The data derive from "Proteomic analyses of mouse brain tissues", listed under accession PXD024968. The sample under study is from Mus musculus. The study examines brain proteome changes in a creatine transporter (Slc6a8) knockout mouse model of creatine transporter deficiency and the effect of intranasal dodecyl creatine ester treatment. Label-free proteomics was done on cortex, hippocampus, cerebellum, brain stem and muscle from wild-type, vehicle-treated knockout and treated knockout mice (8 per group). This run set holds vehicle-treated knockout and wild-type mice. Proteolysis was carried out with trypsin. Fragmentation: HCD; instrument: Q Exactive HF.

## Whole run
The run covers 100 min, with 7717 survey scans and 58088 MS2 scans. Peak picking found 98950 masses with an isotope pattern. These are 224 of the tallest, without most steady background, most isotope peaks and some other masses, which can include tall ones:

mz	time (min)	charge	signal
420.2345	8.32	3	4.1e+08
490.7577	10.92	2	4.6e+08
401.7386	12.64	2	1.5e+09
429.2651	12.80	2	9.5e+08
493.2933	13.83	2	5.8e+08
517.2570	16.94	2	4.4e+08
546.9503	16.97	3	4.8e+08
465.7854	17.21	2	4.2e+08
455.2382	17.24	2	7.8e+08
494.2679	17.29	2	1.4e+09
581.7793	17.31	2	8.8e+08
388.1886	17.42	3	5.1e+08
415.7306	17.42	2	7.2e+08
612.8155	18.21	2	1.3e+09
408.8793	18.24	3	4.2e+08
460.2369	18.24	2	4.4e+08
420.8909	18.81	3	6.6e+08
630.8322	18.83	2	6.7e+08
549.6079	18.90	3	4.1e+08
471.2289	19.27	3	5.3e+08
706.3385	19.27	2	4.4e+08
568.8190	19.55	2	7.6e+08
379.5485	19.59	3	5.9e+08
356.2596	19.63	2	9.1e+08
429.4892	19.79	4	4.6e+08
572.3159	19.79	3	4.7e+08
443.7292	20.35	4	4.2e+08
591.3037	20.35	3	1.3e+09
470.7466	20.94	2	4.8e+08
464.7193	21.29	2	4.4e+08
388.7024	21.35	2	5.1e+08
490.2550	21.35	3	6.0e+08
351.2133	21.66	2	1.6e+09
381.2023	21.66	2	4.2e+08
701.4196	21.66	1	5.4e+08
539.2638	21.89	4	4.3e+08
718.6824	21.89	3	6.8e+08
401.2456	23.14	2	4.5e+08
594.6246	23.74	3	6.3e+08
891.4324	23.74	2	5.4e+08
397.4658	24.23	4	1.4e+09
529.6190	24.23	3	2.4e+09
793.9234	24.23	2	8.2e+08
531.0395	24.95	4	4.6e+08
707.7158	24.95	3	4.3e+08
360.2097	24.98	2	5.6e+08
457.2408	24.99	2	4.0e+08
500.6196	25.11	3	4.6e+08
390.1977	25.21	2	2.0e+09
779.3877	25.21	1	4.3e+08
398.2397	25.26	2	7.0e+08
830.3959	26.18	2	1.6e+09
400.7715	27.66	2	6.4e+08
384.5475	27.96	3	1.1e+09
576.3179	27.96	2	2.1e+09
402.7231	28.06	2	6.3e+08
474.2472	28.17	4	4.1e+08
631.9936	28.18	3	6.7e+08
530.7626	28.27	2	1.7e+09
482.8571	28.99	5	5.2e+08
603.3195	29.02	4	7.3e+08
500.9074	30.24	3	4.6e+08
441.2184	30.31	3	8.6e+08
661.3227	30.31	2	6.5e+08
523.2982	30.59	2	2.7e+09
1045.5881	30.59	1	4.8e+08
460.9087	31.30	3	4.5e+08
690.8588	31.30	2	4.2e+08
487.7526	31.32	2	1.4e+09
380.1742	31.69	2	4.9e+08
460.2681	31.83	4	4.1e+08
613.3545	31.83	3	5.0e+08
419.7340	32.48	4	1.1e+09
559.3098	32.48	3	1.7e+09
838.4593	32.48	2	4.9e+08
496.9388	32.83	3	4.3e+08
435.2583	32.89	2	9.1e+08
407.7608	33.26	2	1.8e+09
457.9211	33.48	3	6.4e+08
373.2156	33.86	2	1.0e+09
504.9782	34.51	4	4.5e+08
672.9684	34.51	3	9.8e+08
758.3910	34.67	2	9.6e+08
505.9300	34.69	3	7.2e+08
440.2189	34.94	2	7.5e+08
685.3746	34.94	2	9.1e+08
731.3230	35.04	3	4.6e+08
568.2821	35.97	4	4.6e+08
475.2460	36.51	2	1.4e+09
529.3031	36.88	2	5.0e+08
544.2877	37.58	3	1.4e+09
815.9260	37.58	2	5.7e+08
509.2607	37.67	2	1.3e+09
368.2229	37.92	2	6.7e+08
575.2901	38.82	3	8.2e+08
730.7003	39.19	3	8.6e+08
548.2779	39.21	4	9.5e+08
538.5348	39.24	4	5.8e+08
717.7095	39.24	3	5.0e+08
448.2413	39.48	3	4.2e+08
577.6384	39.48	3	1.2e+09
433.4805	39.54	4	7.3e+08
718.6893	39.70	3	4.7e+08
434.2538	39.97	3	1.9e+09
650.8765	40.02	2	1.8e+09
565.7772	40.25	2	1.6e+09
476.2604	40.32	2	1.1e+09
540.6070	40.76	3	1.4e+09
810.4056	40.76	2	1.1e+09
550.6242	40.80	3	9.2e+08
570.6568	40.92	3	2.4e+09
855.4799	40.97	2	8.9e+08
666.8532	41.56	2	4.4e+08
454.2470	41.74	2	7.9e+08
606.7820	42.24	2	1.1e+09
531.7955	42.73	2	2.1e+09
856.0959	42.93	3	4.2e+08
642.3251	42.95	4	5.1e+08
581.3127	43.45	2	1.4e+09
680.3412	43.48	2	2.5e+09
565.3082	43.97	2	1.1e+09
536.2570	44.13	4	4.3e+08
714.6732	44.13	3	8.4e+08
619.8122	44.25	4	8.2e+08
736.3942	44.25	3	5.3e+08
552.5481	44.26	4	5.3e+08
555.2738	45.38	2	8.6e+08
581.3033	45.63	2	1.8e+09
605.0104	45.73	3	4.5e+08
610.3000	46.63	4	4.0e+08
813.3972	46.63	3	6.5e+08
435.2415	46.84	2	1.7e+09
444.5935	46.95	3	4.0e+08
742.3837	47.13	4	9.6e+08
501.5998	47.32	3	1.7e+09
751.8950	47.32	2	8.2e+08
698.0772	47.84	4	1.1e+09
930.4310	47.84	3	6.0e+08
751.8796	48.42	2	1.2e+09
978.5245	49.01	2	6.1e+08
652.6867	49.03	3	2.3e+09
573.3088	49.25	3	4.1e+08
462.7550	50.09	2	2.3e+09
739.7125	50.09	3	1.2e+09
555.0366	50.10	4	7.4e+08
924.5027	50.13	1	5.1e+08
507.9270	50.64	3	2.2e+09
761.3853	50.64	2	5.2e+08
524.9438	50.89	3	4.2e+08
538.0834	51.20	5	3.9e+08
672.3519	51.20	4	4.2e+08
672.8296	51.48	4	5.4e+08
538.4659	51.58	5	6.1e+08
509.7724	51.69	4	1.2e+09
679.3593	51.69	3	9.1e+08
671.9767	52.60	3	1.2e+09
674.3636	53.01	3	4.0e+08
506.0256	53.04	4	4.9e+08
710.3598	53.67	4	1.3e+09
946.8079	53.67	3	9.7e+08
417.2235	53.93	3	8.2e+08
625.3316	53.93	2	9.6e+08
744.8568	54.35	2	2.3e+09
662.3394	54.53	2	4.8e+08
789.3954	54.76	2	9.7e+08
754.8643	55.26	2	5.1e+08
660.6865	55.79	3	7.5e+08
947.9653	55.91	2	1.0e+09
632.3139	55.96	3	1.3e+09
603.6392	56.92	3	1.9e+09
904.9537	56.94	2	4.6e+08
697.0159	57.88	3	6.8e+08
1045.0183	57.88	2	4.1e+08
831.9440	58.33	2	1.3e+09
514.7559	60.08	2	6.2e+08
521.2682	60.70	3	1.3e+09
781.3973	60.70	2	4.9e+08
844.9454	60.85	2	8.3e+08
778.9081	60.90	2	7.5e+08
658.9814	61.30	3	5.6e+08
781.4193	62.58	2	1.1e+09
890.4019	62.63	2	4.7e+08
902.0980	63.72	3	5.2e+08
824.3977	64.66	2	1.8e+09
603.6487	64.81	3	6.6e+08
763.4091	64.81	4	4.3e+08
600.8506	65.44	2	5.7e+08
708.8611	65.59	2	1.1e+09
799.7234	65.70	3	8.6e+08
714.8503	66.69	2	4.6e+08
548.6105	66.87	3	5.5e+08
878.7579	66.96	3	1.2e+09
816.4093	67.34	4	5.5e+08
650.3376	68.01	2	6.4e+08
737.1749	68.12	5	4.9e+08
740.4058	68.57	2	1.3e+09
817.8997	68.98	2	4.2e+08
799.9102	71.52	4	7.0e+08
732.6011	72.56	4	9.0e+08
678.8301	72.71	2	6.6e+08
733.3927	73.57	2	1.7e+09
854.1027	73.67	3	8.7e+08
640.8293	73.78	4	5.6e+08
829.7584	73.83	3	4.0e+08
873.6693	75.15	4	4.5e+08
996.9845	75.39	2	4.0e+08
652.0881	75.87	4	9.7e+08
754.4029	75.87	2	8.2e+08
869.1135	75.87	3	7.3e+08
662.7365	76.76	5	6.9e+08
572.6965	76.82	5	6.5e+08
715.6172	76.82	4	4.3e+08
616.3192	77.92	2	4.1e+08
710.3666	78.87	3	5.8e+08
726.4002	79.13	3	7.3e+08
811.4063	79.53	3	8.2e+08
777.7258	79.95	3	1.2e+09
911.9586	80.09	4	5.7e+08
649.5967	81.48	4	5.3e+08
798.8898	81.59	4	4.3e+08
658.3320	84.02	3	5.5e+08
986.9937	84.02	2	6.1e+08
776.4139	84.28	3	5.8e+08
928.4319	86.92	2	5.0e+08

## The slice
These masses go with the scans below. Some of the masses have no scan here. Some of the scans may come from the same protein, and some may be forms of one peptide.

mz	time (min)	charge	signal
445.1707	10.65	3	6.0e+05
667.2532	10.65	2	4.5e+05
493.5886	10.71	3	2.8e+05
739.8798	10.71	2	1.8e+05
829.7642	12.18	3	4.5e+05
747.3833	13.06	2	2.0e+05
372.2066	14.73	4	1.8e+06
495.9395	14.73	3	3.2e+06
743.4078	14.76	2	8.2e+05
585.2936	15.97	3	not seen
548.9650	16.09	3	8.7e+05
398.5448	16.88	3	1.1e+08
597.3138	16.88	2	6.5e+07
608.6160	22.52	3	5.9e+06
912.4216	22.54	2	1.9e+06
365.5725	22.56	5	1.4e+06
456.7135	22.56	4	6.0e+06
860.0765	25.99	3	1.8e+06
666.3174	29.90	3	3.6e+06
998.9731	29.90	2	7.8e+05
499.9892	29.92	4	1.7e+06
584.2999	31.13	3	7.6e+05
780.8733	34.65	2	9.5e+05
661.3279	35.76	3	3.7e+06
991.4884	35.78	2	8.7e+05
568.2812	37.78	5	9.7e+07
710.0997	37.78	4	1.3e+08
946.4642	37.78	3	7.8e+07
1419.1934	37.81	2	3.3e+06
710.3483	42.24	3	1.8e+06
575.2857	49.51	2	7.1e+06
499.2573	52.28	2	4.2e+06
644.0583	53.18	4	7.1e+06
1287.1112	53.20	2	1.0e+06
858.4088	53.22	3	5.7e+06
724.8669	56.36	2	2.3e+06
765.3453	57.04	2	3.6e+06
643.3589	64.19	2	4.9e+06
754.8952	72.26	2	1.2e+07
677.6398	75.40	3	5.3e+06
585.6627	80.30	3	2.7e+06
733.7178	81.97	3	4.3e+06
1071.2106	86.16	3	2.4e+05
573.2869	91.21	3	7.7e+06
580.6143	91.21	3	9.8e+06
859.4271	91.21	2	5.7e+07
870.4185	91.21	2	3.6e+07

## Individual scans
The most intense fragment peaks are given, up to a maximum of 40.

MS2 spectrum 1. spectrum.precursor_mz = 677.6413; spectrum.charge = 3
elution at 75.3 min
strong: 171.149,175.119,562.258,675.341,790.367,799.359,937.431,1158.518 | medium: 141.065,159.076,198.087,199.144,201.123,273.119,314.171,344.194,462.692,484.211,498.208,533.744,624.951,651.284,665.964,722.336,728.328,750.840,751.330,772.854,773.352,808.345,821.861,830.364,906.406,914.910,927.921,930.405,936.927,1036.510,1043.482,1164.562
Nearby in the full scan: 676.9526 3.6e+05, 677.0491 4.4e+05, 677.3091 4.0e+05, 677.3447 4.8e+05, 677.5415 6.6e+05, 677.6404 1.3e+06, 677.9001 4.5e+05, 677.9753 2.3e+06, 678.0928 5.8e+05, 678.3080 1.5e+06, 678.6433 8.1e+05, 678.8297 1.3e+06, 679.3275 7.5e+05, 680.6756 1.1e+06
Peak labels: -
Peptide: no peptide assigned

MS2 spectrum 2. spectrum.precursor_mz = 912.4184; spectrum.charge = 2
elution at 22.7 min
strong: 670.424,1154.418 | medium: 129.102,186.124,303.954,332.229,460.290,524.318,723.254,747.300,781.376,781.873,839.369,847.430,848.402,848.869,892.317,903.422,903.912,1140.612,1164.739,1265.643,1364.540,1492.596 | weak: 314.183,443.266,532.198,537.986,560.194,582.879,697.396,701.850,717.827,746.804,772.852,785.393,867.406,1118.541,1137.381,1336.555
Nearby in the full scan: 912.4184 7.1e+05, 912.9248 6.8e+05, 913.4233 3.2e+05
Peak labels:
- 332.229: y3 +GKK
- 460.290: y4 +Q
- 670.424: y6 +PL
- 781.376: y12^2
- 560.194: b4
- 723.254: b5 +Y
- 1154.418: b8 +C(+57.02)RD
- 1364.540: b10 +PL
- 1492.596: b11 +Q
- 746.804: b11^2
- 839.369: b13^2 +GK
- 129.102: y1-18
- 443.266: y4-17
- 772.852: y12-17^2
- 1137.381: b8-17
- 532.198: a4
- 1336.555: a10
- 903.422: parent-18^2
- 903.912: parent-17^2
- 186.124: internal GK
- 314.183: internal QGK
- 524.318: internal PLQGK
- 747.300: b11^2 iso1
- 781.873: y12^2 iso1
Peptide: FDC(+57.02)HYC(+57.02)RDPLQGKK
Confidence: very high, 99%

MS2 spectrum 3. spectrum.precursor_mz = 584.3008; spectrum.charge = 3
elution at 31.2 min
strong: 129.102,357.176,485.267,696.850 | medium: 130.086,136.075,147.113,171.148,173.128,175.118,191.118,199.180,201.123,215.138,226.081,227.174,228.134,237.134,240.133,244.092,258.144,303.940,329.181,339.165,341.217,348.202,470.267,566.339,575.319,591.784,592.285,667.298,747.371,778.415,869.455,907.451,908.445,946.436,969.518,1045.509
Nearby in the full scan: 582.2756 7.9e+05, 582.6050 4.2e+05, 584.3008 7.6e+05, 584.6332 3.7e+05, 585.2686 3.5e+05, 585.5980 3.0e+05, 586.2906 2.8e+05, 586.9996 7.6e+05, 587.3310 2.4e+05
Peak labels:
- 147.113: y1 +K
- 667.298: y5
- 946.436: y8 +AAH
- 1045.509: y9 +V
- 591.784: y10^2 +H
- 696.850: y12^2 +PL
- 747.371: y13^2 +T
- 258.144: b3 +SGL
- 129.102: y1-18
- 130.086: y1-17
- 240.133: b3-18
- 348.202: internal PLH
- 136.075: Imm-Y
- 592.285: y10^2 iso1
Peptide: SGLTPLHVAAHYDNQK
Confidence: high, 90%

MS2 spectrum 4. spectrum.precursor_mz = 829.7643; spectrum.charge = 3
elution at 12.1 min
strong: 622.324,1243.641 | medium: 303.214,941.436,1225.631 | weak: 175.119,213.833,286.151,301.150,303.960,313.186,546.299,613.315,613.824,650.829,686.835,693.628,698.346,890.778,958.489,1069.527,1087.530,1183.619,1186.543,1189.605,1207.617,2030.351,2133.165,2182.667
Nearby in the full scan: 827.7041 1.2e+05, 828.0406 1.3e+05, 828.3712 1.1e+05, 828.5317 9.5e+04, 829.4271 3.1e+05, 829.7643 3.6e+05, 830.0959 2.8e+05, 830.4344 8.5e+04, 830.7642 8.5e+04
Peak labels: -
Peptide: no reliable match

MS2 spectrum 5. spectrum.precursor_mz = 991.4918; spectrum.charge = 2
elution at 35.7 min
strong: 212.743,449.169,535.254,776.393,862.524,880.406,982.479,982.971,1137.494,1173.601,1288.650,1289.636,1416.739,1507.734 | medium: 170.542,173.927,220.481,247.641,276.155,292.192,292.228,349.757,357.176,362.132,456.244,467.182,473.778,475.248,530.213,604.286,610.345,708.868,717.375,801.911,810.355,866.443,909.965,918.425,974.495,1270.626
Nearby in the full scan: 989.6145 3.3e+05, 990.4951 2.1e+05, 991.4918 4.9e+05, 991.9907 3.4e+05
Peak labels:
- 276.155: y2 +EK
- 475.248: y4 +QA
- 604.286: y5 +E
- 717.375: y6 +L
- 1173.601: y10
- 1288.650: y11 +D
- 1416.739: y12 +K
- 708.868: y12^2
- 801.911: y14^2 +SV
- 866.443: y15^2 +E
- 909.965: y16^2 +S
- 467.182: b4
- 880.406: b8
- 1137.494: b10 +QE
- 1507.734: b13 +KLE
- 918.425: b16^2 +QAE
- 1270.626: y11-18
- 362.132: b3-18
- 449.169: b4-18
- 982.479: parent-18^2
- 982.971: parent-17^2
Peptide: YSESVKDAQEKLEQAEK
Confidence: very high, 99%

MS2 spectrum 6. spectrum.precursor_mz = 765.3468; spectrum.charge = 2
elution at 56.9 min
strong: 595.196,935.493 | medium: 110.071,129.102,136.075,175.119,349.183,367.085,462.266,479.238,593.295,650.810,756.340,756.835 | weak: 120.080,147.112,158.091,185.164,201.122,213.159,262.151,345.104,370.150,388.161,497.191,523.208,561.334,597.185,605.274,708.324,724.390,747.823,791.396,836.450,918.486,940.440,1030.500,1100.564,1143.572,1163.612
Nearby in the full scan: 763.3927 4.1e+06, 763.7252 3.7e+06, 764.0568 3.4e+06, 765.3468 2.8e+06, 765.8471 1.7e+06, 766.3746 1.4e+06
Peak labels:
- 175.119: y1 +R
- 262.151: y2 +S
- 349.183: y3 +S
- 462.266: y4 +L
- 561.334: y5 +V
- 935.493: y8 +PNY
- 1163.612: y10 +LD
- 650.810: y11^2 +D(+21.98)
- 708.324: y12^2 +D
- 367.085: b4
- 595.196: b6 +LD
- 158.091: y1-17
- 756.340: parent-18^2
- 756.835: parent-17^2
- 185.164: internal VL-28
- 201.122: internal LS
- 213.159: internal VL
- 136.075: Imm-Y
Peptide: GGDDLDPNYVLSSR with a sodium ion in place of a proton (+21.982 Da); the site is not settled
Confidence: high, 90%

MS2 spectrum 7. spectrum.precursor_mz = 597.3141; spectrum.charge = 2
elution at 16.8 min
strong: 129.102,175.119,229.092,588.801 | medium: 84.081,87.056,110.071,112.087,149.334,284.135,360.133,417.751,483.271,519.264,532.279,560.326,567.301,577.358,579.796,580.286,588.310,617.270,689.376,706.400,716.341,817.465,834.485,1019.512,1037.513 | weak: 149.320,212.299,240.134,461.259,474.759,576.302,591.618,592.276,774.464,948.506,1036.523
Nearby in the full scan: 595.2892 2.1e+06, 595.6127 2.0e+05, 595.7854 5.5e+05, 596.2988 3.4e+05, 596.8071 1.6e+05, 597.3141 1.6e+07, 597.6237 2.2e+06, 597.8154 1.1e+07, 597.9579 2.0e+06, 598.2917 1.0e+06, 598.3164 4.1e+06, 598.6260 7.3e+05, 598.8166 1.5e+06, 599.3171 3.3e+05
Peak labels:
- 175.119: y1 +R
- 577.358: y4 +VFR
- 706.400: y5 +E
- 417.751: y6^2 +K
- 483.271: y7^2 +M
- 229.092: b3 +GGN
- 360.133: b4 +M
- 617.270: b6 +KE
- 716.341: b7 +V
- 1019.512: b9 +FR
- 461.259: y3-17
- 560.326: y4-17
- 689.376: y5-17
- 817.465: y6-17
- 948.506: y7-17
- 474.759: y7-17^2
- 87.056: a2
- 588.310: parent-18^2
- 588.801: parent-17^2
- 84.081: Imm-K-17
- 112.087: Imm-R-17
Peptide: GGNMKEVFRR
Confidence: very high, 99%

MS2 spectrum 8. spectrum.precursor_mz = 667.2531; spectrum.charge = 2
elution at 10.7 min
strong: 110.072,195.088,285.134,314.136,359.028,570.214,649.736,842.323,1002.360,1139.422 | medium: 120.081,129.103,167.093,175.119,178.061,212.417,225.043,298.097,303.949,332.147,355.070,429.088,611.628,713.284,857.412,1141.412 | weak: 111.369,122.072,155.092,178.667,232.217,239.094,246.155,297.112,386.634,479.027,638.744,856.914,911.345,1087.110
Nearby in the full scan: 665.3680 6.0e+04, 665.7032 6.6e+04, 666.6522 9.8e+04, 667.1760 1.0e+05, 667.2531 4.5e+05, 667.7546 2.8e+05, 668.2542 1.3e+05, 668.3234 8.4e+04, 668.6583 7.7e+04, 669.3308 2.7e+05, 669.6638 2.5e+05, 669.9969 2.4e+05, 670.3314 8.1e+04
Peak labels:
- 175.119: y1 +R
- 246.155: y2 +A
- 713.284: y5 +C(+57.02)C(+57.02)F
- 842.323: y6 +E
- 1002.360: y7 +C(+57.02)
- 1139.422: y8 +H
- 570.214: y8^2
- 638.744: y9^2 +H
- 195.088: b2 +GH
- 332.147: b3 +H
- 314.136: b3-18
- 167.093: a2
- 298.097: internal HC(+57.02)
- 110.072: Imm-H
- 120.081: Imm-F
Peptide: GHHC(+57.02)EC(+57.02)C(+57.02)FAR
Confidence: very high, 99%

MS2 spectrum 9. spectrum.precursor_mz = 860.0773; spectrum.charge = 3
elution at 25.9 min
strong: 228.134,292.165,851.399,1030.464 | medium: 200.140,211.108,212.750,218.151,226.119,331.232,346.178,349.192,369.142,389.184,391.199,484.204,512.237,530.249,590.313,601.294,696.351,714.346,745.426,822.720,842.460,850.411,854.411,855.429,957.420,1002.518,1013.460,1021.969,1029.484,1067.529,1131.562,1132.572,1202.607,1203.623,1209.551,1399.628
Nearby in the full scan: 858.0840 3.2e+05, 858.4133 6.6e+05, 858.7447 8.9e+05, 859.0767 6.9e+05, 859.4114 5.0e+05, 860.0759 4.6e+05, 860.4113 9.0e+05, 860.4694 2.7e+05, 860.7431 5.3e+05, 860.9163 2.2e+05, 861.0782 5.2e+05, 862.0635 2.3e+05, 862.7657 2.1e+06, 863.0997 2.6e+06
Peak labels:
- 218.151: y2 +AK
- 349.192: y3 +M
- 714.346: y6 +NNH
- 851.399: y7 +H
- 590.313: y10^2 +LSK
- 696.351: y12^2 +PD
- 1030.464: y17^2
- 228.134: b2 +LN
- 391.199: b3 +Y
- 1399.628: b11
- 1021.969: y17-17^2
- 211.108: b2-17
- 855.429: b14-18^2
- 200.140: a2
- 854.411: parent-17^3
- 226.119: internal PQ
- 292.165: internal YK
Peptide: LNYKPQEEYPDLSKHNNHMAK plus a sodium ion in place of a proton (+21.982 Da), site not determined
Confidence: low, 40%

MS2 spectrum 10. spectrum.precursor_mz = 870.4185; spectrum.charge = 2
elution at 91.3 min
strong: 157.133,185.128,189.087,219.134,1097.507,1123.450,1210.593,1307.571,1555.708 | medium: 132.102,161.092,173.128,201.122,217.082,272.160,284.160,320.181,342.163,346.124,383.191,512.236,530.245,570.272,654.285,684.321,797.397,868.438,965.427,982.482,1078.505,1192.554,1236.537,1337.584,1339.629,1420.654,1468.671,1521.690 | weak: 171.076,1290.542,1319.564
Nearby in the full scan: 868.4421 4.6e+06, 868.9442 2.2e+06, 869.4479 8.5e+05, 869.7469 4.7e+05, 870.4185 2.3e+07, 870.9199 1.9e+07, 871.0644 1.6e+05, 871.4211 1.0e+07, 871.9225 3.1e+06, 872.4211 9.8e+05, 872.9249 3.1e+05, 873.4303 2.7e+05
Peak labels:
- 132.102: y1 +L
- 219.134: y2 +S
- 320.181: y3 +T
- 570.272: y5 +D(+21.98)I
- 684.321: y6 +N
- 797.397: y7 +L
- 868.438: y8 +A
- 982.482: y9 +N
- 1097.507: y10 +D
- 1210.593: y11 +L
- 1339.629: y12 +E
- 1468.671: y13 +E
- 1555.708: y14 +S
- 185.128: b2 +AI
- 272.160: b3 +S
- 530.245: b5 +EE
- 1307.571: b12
- 1420.654: b13 +I
- 1521.690: b14 +T
- 201.122: y2-18
- 383.191: b4-18
- 512.236: b5-18
- 1290.542: b12-17
- 157.133: a2
- 161.092: internal TS-28
- 171.076: internal TS-18
- 189.087: internal TS
- 217.082: internal SE
- 346.124: internal SEE
Peptide: AISEELDNALNDITSL plus a sodium ion in place of a proton (+21.982 Da), site not determined
Confidence: high, 90%

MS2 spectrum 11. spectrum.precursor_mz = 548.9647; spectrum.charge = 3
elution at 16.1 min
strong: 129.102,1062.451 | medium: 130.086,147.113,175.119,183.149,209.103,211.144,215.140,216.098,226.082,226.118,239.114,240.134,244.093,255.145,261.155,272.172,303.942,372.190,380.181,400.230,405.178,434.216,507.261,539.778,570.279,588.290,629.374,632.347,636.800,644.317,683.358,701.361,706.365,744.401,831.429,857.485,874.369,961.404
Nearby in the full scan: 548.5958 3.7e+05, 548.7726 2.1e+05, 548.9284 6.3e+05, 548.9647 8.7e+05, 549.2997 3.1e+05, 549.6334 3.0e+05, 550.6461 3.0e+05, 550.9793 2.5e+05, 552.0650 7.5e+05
Peak labels:
- 147.113: y1 +K
- 261.155: y2 +N
- 632.347: y5 +DKQ
- 831.429: y7 +AQ
- 226.118: b4^2
- 588.290: b5 +H
- 701.361: b6 +L
- 129.102: y1-18
- 130.086: y1-17
- 372.190: y3-17
- 570.279: b5-18
- 683.358: b6-18
- 215.140: a2
Peptide: ELHAHLLAQDKQNK
Confidence: very high, 99%
Apparently also in the isolation window: NEKPLTSDDHC(+57.02)SLK [z=3] - b2 244.093, y4 507.261, y5 644.317, y7 874.369, y8 961.404, y9 1062.451

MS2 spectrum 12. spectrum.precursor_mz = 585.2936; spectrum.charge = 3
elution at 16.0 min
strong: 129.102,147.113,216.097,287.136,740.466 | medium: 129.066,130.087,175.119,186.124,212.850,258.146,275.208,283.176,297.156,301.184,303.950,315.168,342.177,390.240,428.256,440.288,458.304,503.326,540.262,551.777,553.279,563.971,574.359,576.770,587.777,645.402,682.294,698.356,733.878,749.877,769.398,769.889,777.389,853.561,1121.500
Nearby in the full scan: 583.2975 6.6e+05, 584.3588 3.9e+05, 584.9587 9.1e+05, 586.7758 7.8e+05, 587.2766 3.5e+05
Peak labels: -
Peptide: unassigned

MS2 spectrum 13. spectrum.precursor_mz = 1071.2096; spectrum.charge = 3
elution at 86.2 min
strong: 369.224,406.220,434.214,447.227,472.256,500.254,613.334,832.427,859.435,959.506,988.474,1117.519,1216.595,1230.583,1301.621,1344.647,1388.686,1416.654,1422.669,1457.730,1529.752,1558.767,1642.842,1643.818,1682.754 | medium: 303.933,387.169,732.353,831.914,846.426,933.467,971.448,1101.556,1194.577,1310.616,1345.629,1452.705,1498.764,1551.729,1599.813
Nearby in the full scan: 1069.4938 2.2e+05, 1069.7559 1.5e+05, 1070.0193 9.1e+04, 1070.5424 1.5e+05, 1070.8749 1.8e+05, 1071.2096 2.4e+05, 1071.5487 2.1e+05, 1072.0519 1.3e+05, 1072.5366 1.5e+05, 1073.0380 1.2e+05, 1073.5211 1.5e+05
Peak labels:
- 447.227: y4
- 859.435: y8
- 988.474: y9 +E
- 1101.556: y10 +L
- 1216.595: y11 +D
- 1344.647: y12 +Q
- 1457.730: y13 +L
- 1558.767: y14 +T
- 1388.686: y26^2
- 434.214: b5
- 971.448: y9-17
- 406.220: a5
Peptide: GAPAHPGLAELGHMLAQTLQDLENQGINTGR selected as M+2
Confidence: high, 90%

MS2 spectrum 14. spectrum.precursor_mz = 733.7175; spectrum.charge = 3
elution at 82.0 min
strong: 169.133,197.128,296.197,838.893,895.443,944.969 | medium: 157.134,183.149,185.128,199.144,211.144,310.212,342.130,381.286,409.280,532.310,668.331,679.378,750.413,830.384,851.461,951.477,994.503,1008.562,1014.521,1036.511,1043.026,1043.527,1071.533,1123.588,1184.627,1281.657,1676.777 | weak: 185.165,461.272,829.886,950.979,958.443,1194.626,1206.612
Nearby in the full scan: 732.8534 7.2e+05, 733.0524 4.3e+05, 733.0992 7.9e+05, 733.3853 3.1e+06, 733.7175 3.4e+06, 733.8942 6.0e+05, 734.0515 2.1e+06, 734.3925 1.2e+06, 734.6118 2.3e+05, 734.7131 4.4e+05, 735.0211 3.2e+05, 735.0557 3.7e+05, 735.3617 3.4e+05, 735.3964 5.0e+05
Peak labels:
- 950.979: y16^2
- 994.503: y17^2 +S
- 1043.026: y18^2 +P
- 211.144: b2 +LP
- 1036.511: y8-17
- 183.149: a2
- 951.477: y16^2 iso1
- 1043.527: y18^2 iso1
Peptide: LPSLQYVTVSGQEFM(+15.99)IEIK selected as M+1
Confidence: very low, 25%

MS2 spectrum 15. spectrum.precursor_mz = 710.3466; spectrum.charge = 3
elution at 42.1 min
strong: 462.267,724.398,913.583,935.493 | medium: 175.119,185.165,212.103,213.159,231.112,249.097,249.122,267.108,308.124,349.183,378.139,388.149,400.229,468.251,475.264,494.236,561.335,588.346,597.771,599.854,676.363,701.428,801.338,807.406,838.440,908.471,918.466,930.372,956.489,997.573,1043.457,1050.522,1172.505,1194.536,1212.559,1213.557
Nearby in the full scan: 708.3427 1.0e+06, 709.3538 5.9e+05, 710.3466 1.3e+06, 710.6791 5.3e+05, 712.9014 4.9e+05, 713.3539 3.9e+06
Compared with scan 6, the neutral mass is about 599.34 Da heavier. Recurring here: scan 6's y1, y3, y4, y5 and y8. Moved by the same mass: scan 6's b6 to 1194.536 (b11 here).
Peak labels:
- 175.119: y1 +R
- 349.183: y3 +SS
- 462.267: y4 +L
- 561.335: y5 +V
- 724.398: y6 +Y
- 838.440: y7 +N
- 935.493: y8 +P
- 468.251: y8^2
- 1050.522: y9 +D
- 267.108: b2 +HE
- 494.236: b4 +NL
- 1194.536: b11
- 597.771: b11^2
- 918.466: y8-17
- 249.097: b2-18
- 185.165: internal VL-28
- 212.103: internal PN
- 213.159: internal VL
Peptide: HENLKGGDDLDPNYVLSSR
Confidence: very high, 99%

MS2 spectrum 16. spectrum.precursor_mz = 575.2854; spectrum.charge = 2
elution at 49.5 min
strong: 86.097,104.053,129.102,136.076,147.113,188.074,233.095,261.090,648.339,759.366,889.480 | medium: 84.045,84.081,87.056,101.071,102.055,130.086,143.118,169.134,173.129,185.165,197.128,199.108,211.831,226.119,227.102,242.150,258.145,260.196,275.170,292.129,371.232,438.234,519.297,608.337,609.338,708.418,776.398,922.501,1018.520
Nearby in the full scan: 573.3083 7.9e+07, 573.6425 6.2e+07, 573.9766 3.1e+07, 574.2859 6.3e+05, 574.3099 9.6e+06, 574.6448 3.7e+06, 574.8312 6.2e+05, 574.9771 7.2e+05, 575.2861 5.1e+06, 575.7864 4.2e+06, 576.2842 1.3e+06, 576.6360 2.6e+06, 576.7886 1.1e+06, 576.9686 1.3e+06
Peak labels:
- 147.113: y1 +K
- 260.196: y2 +L
- 519.297: y4 +MQ
- 648.339: y5 +E
- 776.398: y6 +Q
- 889.480: y7 +L
- 1018.520: y8 +E
- 261.090: b2 +ME
- 129.102: y1-18
- 130.086: y1-17
- 371.232: y3-17
- 759.366: y6-17
- 233.095: a2
- 242.150: internal LQ
- 84.045: Imm-E-18
- 84.081: Imm-K-17
- 86.097: Imm-L/I
- 101.071: Imm-Q
- 102.055: Imm-E
- 104.053: Imm-M
Peptide: MELQEMQLK
Confidence: very high, 99%

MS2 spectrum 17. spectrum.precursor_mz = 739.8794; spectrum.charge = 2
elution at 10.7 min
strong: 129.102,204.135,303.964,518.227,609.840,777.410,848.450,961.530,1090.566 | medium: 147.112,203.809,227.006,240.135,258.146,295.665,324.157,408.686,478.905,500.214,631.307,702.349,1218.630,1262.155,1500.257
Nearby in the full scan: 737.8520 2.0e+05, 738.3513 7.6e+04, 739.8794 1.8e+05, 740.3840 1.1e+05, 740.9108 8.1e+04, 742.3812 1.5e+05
Peak labels:
- 147.112: y1 +K
- 204.135: y2 +G
- 777.410: y8
- 848.450: y9 +A
- 961.530: y10 +L
- 1090.566: y11 +E
- 609.840: y12^2 +K
- 518.227: b4
- 631.307: b5 +L
- 702.349: b6 +A
- 129.102: y1-18
- 258.146: y3-17
- 500.214: b4-18
Peptide: MEKELAGKESTAGK
Confidence: very high, 99%

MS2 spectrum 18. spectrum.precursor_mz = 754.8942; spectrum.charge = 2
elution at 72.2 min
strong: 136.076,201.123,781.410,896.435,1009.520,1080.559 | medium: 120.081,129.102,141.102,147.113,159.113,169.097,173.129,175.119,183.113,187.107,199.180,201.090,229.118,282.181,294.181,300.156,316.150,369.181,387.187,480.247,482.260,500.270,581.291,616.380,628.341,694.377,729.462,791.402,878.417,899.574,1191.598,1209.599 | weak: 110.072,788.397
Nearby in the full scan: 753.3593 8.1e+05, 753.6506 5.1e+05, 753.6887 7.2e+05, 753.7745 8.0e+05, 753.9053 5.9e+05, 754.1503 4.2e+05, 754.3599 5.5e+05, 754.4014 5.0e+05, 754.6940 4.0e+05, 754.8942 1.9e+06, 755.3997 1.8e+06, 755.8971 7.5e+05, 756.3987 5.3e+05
Peak labels:
- 147.113: y1 +K
- 294.181: y2 +F
- 480.247: y4 +GE
- 581.291: y5 +T
- 694.377: y6 +L
- 781.410: y7 +S
- 896.435: y8 +N(+0.98)
- 1009.520: y9 +L
- 1080.559: y10 +A
- 1209.599: y11 +E
- 201.123: b2 +LS
- 500.270: b5 +VEA
- 129.102: y1-18
- 878.417: y8-18
- 1191.598: y11-18
- 183.113: b2-18
- 282.181: b3-18
- 482.260: b5-18
- 173.129: a2
- 159.113: internal SV-28
- 169.097: internal SV-18
- 187.107: internal SV
- 229.118: internal VE
- 300.156: internal VEA
- 316.150: internal SVE
- 387.187: internal SVEA
- 120.081: Imm-F
Peptide: LSVEALN(+0.98)SLTGEFK
Confidence: very high, 99%

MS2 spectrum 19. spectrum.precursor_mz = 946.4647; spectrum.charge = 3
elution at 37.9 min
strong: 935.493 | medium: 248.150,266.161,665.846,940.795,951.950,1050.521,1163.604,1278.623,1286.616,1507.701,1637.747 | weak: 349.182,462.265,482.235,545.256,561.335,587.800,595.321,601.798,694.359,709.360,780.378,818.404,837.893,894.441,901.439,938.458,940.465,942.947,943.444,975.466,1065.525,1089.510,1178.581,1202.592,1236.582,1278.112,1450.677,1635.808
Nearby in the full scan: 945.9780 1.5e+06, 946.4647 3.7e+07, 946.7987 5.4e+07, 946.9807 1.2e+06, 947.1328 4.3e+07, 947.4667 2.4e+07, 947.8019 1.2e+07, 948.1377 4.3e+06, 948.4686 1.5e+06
Compared with scan 15, this peptide measures about 708.35 Da heavier. Shared peaks include scan 15's y3, y4, y5, y8 and y9. Shifted by that mass, divided by the ion's charge: scan 15's b2 to 975.466 (b8 here), b4 to 1202.592 (b10 here), b11^2 to 951.950 (b17^2 here).
Peak labels:
- 349.182: y3 +SSR
- 462.265: y4 +L
- 561.335: y5 +V
- 935.493: y8 +PNY
- 1050.521: y9 +D
- 1163.604: y10 +L
- 1278.623: y11 +D
- 1450.677: y13 +GD
- 1507.701: y14 +G
- 1635.808: y15 +K
- 818.404: y15^2
- 1178.581: y21^2
- 1286.616: y23^2 +TD
- 266.161: b2 +HK
- 482.235: b4 +TD
- 595.321: b5 +L
- 709.360: b6 +N
- 975.466: b8 +HE
- 1089.510: b9 +N
- 545.256: b9^2
- 1202.592: b10 +L
- 601.798: b10^2
- 665.846: b11^2 +K
- 694.359: b12^2 +G
- 780.378: b14^2 +GD
- 837.893: b15^2 +D
- 894.441: b16^2 +L
- 951.950: b17^2 +D
- 1278.112: y23-17^2
- 248.150: b2-18
- 942.947: b17-18^2
- 943.444: b17-17^2
- 1236.582: b22-17^2
- 940.465: parent-18^3
- 940.795: parent-17^3
Peptide: HKTDLNHENLKGGDDLDPNYVLSSR
Confidence: very high, 99%

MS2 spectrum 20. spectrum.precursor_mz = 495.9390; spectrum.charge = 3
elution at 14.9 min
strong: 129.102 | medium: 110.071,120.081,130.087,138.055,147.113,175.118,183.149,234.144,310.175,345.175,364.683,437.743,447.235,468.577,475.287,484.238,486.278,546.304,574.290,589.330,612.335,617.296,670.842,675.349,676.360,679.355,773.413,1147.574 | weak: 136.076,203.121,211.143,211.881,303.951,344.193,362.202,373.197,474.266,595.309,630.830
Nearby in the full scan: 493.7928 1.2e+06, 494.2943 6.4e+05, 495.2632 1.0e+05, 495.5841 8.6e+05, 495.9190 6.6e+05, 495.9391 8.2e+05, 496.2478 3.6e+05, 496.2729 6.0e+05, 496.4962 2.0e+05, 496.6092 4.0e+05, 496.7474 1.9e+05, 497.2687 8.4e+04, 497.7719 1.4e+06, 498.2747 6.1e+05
Peak labels:
- 147.113: y1 +K
- 310.175: y2 +Y
- 447.235: y3 +H
- 546.304: y4 +V
- 675.349: y5 +E
- 437.743: y7^2 +AK
- 1147.574: y10 +SAD
- 574.290: y10^2
- 630.830: y11^2 +I
- 679.355: y12^2 +P
- 612.335: b6
- 129.102: y1-18
- 130.087: y1-17
- 670.842: y12-17^2
- 595.309: b6-17
- 484.238: internal PISAD
- 110.071: Imm-H
- 136.076: Imm-Y
Peptide: KPISADAKEVHYK
Confidence: very high, 99%
Apparently also in the isolation window: KKEFEM(+15.99)SNLQSK [z=3] - y2 234.144, y3 362.202, y4 475.287, y5 589.330, y6 676.360

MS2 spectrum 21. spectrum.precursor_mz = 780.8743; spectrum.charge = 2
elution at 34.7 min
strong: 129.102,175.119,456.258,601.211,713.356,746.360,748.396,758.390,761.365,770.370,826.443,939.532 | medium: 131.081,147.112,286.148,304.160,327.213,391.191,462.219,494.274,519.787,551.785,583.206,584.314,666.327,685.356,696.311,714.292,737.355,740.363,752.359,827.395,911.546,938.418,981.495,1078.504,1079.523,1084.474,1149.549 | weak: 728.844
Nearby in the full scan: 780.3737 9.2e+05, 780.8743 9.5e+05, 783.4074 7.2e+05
Peak labels: -
Peptide: none found

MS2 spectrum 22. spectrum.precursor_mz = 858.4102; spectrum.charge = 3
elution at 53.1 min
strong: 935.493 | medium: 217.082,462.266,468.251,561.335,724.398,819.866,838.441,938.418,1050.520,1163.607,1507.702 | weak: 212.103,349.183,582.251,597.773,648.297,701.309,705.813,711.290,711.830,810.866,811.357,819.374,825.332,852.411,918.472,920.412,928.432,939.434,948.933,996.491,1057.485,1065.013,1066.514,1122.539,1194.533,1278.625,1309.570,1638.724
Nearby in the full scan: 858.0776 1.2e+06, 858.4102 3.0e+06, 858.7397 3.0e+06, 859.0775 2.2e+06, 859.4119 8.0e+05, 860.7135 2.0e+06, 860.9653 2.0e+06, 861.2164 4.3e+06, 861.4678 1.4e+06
Compared with scan 19, the neutral mass is about 264.16 Da lighter. Shared peaks include scan 19's y3, y4, y5, y8, y9, y10, y11 and y14. Shifted by that mass, divided by the ion's charge: scan 19's b8 to 711.290 (b6 here), b9 to 825.332 (b7 here), b10 to 938.418 (b8 here), b14^2 to 648.297 (b12^2 here), b15^2 to 705.813 (b13^2 here).
Peak labels:
- 349.183: y3 +SSR
- 462.266: y4 +L
- 561.335: y5 +V
- 724.398: y6 +Y
- 838.441: y7 +N
- 935.493: y8 +P
- 468.251: y8^2
- 1050.520: y9 +D
- 1163.607: y10 +L
- 1278.625: y11 +D
- 1507.702: y14 +GGD
- 996.491: y18^2
- 1065.013: y19^2 +H
- 1122.539: y20^2 +N(+0.98)
- 217.082: b2 +TD
- 582.251: b5 +LN(+0.98)H
- 711.290: b6 +E
- 825.332: b7 +N
- 938.418: b8 +L
- 1066.514: b9 +K
- 648.297: b12^2 +GGD
- 705.813: b13^2 +D
- 1638.724: b15 +LD
- 819.866: b15^2
- 918.472: y8-17
- 920.412: b8-18
- 810.866: b15-18^2
- 811.357: b15-17^2
- 852.411: parent-18^3
- 212.103: internal PN
Peptide: TDLN(+0.98)HENLKGGDDLDPNYVLSSR
Confidence: very high, 98%

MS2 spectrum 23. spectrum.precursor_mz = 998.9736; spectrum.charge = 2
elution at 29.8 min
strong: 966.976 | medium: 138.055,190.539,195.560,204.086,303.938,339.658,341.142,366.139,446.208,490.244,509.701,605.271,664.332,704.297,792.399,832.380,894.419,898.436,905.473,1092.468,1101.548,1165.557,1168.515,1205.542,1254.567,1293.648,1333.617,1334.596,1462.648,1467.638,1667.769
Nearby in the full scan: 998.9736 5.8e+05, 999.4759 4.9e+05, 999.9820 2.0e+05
Peak labels:
- 664.332: y5
- 792.399: y6 +Q
- 905.473: y7 +L
- 1165.557: y9 +ME
- 1293.648: y10 +K
- 446.208: b4
- 704.297: b6 +EE
- 832.380: b7 +K
- 1092.468: b9 +ME
- 1205.542: b10 +L
- 1333.617: b11 +Q
- 1462.648: b12 +E
- 966.976: parent-64^2
Peptide: AMKDEEKMELQEM(+15.99)QLK
Confidence: high, 90%

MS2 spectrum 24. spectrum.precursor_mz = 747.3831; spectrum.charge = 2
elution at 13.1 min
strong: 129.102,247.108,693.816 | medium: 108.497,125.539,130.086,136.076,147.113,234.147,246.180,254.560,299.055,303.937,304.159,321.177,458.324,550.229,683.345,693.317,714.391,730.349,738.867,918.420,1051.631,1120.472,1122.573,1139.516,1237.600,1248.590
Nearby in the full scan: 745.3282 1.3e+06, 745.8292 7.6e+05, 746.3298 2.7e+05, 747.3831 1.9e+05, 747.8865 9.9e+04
Peak labels:
- 147.113: y1 +K
- 246.180: y2 +V
- 1122.573: y10
- 1237.600: y11 +D
- 683.345: y12^2 +Q
- 1120.472: b10
- 1248.590: b11 +K
- 129.102: y1-18
- 130.086: y1-17
- 738.867: parent-17^2
- 136.076: Imm-Y
Peptide: KQDDVQGEGYKVK
Confidence: very high, 99%

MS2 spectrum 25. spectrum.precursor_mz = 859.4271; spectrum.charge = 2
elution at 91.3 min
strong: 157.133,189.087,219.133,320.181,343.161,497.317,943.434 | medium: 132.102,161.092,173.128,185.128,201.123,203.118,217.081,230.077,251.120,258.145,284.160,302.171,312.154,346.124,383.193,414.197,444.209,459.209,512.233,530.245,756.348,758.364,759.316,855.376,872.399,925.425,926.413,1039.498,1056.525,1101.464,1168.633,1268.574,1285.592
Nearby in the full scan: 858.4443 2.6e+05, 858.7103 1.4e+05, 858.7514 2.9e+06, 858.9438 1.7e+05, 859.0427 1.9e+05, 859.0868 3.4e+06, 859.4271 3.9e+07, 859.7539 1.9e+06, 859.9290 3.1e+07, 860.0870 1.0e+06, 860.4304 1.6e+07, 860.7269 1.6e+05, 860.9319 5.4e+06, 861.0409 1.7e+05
Relative to scan 10, this peptide measures about 21.98 Da lighter. Shared peaks include that scan's b2, b5, y1, y2 and y3. Moved by the same mass: scan 10's b12 to 1285.592.
Peak labels:
- 132.102: y1 +L
- 219.133: y2 +S
- 320.181: y3 +T
- 185.128: b2 +AI
- 530.245: b5 +SEE
- 872.399: b8 +LDN
- 943.434: b9 +A
- 1056.525: b10 +L
- 1285.592: b12 +ND
- 201.123: y2-18
- 302.171: y3-18
- 383.193: b4-18
- 512.233: b5-18
- 855.376: b8-17
- 925.425: b9-18
- 926.413: b9-17
- 1039.498: b10-17
- 1268.574: b12-17
- 157.133: a2
- 161.092: internal TS-28
- 189.087: internal TS
- 217.081: internal SE
- 230.077: internal DN
- 343.161: internal LDN
- 346.124: internal SEE
- 414.197: internal LDNA
- 444.209: internal NDIT
- 459.209: internal ISEE
Peptide: AISEELDNALNDITSL
Confidence: very high, 99%

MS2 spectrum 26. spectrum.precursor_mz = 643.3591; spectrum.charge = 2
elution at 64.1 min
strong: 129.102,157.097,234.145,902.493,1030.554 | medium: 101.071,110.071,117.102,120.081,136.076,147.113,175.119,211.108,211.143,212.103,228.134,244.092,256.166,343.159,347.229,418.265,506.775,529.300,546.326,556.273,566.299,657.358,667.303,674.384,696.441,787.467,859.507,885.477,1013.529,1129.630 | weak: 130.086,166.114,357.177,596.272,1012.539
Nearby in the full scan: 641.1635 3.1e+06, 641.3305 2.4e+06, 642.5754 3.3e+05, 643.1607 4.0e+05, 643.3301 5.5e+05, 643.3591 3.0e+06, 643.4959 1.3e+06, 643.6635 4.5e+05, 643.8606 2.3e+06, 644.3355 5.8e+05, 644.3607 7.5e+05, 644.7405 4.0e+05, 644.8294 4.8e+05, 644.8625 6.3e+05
Peak labels:
- 147.113: y1 +K
- 234.145: y2 +S
- 347.229: y3 +I
- 418.265: y4 +A
- 546.326: y5 +Q
- 674.384: y6 +Q
- 787.467: y7 +L
- 902.493: y8 +D
- 1030.554: y9 +Q
- 1129.630: y10 +V
- 157.097: b2 +GV
- 256.166: b3 +V
- 130.086: y1-17
- 529.300: y5-17
- 657.358: y6-17
- 1012.539: y9-18
- 1013.529: y9-17
- 506.775: y9-18^2
- 129.102: a2
- 228.134: internal VQ
- 244.092: internal QD
- 343.159: internal VQD
- 357.177: internal QDL
- 101.071: Imm-Q
Peptide: GVVQDLQQAISK
Confidence: very high, 99%

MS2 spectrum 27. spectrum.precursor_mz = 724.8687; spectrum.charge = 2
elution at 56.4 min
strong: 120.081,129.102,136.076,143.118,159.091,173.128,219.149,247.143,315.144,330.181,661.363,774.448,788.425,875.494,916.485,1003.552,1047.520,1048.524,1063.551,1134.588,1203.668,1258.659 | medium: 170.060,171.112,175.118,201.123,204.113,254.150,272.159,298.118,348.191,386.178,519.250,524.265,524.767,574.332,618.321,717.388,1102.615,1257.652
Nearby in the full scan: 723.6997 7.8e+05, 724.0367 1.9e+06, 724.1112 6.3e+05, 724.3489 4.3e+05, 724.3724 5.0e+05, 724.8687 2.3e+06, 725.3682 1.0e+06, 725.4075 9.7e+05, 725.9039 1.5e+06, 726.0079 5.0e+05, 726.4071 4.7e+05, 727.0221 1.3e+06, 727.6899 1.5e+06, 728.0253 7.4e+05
Peak labels:
- 175.118: y1 +R
- 519.250: y4 +SEQ
- 618.321: y5 +V
- 717.388: y6 +V
- 788.425: y7 +A
- 916.485: y8 +Q
- 1063.551: y9 +F
- 1134.588: y10 +A
- 315.144: b2 +WQ
- 386.178: b3 +A
- 298.118: b2-17
- 120.081: Imm-F
- 159.091: Imm-W
Peptide: WQAFQAVVSEQR
Confidence: very high, 99%
Apparently also in the isolation window: FVTVQTISGTGALR [z=2] - b2 247.143, b3 348.191, y6 574.332, y7 661.363, y8 774.448, y9 875.494, y10 1003.552, y11 1102.615, y12 1203.668

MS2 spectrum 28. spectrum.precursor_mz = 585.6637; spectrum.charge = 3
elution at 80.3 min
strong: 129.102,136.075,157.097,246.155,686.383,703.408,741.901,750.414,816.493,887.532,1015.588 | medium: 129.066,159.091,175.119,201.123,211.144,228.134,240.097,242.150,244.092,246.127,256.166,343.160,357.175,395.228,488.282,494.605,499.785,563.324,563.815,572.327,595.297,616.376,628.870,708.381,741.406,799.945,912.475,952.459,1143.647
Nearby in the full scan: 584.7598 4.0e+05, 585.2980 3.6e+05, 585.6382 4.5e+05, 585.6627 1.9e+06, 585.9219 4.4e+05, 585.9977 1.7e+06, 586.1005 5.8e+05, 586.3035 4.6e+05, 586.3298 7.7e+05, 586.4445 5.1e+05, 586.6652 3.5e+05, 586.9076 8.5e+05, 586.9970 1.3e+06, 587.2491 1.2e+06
Relative to scan 26, this peptide measures about 469.27 Da heavier. The peaks in common include that scan's b2 and b3. Moved by the same mass: scan 26's y1 to 616.376 (y5 here), y2 to 703.408 (y6 here), y3 to 816.493 (y7 here), y4 to 887.532 (y8 here), y5 to 1015.588 (y9 here).
Peak labels:
- 175.119: y1 +R
- 246.155: y2 +A
- 488.282: y4 +LE
- 616.376: y5 +K
- 703.408: y6 +S
- 816.493: y7 +I
- 887.532: y8 +A
- 1015.588: y9 +Q
- 1143.647: y10 +Q
- 572.327: y10^2
- 628.870: y11^2 +L
- 686.383: y12^2 +D
- 750.414: y13^2 +Q
- 799.945: y14^2 +V
- 157.097: b2 +GV
- 256.166: b3 +V
- 499.785: y9-17^2
- 563.324: y10-18^2
- 563.815: y10-17^2
- 741.406: y13-18^2
- 741.901: y13-17^2
- 129.102: a2
- 201.123: internal IS
- 228.134: internal VQ
- 242.150: internal LQ
- 244.092: internal QD
- 343.160: internal VQD
- 357.175: internal QDL
Peptide: GVVQDLQQAISKLEAR
Confidence: very high, 99%

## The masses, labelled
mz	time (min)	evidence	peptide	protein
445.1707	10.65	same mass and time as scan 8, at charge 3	GHHC(+57.02)EC(+57.02)C(+57.02)FAR	Smyd2
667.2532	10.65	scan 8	GHHC(+57.02)EC(+57.02)C(+57.02)FAR	Smyd2
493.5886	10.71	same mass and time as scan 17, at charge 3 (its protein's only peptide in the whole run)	MEKELAGKESTAGK	Jsrp1 (rests on one peptide)
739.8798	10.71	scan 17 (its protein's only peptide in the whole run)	MEKELAGKESTAGK	Jsrp1 (rests on one peptide)
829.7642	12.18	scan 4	unlabelled	-
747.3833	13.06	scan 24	KQDDVQGEGYKVK	a variant or close relative of Ank3
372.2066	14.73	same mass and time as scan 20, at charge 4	KPISADAKEVHYK	Fhl1
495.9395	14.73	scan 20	KPISADAKEVHYK	Fhl1
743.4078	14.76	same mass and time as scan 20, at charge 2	KPISADAKEVHYK	Fhl1
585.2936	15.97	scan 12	unlabelled	-
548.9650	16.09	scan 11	ELHAHLLAQDKQNK	Cpt2
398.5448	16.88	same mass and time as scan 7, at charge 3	GGNMKEVFRR	Ckm
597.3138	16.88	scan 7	GGNMKEVFRR	Ckm
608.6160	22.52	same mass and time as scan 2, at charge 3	FDC(+57.02)HYC(+57.02)RDPLQGKK	Fhl1
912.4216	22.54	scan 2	FDC(+57.02)HYC(+57.02)RDPLQGKK	Fhl1
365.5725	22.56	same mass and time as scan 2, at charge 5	FDC(+57.02)HYC(+57.02)RDPLQGKK	Fhl1
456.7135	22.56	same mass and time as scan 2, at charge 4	FDC(+57.02)HYC(+57.02)RDPLQGKK	Fhl1
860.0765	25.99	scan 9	LNYKPQEEYPDLSKHNNHMAK with a sodium ion in place of a proton (+21.982 Da); the site is not settled (only a guess)	Ckm, if the peptide is right
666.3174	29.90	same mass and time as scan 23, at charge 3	AMKDEEKMELQEM(+15.99)QLK	Tpm2
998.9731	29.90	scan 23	AMKDEEKMELQEM(+15.99)QLK	Tpm2
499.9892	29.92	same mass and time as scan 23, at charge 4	AMKDEEKMELQEM(+15.99)QLK	Tpm2
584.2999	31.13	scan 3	SGLTPLHVAAHYDNQK	Ank3
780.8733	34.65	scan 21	unlabelled	-
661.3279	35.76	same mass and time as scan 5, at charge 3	YSESVKDAQEKLEQAEK	Tpm2
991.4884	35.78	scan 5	YSESVKDAQEKLEQAEK	Tpm2
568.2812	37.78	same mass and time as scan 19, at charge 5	HKTDLNHENLKGGDDLDPNYVLSSR	Ckm
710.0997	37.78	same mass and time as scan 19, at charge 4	HKTDLNHENLKGGDDLDPNYVLSSR	Ckm
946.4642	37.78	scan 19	HKTDLNHENLKGGDDLDPNYVLSSR	Ckm
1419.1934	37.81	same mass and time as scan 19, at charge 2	HKTDLNHENLKGGDDLDPNYVLSSR	Ckm
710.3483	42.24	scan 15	HENLKGGDDLDPNYVLSSR	Ckm
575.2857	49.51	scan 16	MELQEMQLK	Tpm2
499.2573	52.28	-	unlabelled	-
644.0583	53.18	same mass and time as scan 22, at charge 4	TDLN(+0.98)HENLKGGDDLDPNYVLSSR	Ckm
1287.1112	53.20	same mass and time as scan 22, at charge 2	TDLN(+0.98)HENLKGGDDLDPNYVLSSR	Ckm
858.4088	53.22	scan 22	TDLN(+0.98)HENLKGGDDLDPNYVLSSR	Ckm
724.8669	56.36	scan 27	WQAFQAVVSEQR	Sptb
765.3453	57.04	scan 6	GGDDLDPNYVLSSR, carrying a sodium ion in place of a proton (+21.982 Da) at an undetermined site	Ckm (or a close relative)
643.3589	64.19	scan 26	GVVQDLQQAISK	Eef1d
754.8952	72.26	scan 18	LSVEALN(+0.98)SLTGEFK	Ckm
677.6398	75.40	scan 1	unlabelled	-
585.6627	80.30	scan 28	GVVQDLQQAISKLEAR	Eef1d
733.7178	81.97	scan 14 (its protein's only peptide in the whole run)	LPSLQYVTVSGQEFM(+15.99)IEIK selected as M+1 (only a guess)	Msh3, if the peptide is right (rests on one peptide)
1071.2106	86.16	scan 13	GAPAHPGLAELGHMLAQTLQDLENQGINTGR selected as M+2	Pbxip1
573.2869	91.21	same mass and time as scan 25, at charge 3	AISEELDNALNDITSL	Tpm2
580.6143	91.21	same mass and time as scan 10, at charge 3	AISEELDNALNDITSL with a sodium ion in place of a proton (+21.982 Da) (unlocalised)	Tpm2
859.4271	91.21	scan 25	AISEELDNALNDITSL	Tpm2
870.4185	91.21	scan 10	AISEELDNALNDITSL plus a sodium ion in place of a proton (+21.982 Da), site not determined	Tpm2

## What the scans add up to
- Scans 2 and 20: 2 peptides of Four and a half LIM domains protein 1 (Fhl1, P97447). These scans cover residues 5-18 and 45-57 of its 280 residues.
- Scans 3 and 24: 2 peptides of Ankyrin-3 (Ank3, G5E8K5) or of its close relatives.
- Scans 5, 10, 16, 23 and 25: 4 peptides of Tropomyosin beta chain (Tpm2, P58774). These scans cover residues 60-76, 134-149 and 269-284 of its 284 residues.
- Scans 6, 7, 15, 18, 19 and 22: 6 peptides of Creatine kinase M-type (Ckm, P07310). These scans cover residues 106-130, 157-170 and 243-252 of its 381 residues. 1 of the peptides could also come from a close relative. Scan 9 may belong here too.
- Scans 26 and 28: 2 peptides of Elongation factor 1-delta (Eef1d, P57776). These scans cover residues 96-111 of its 281 residues.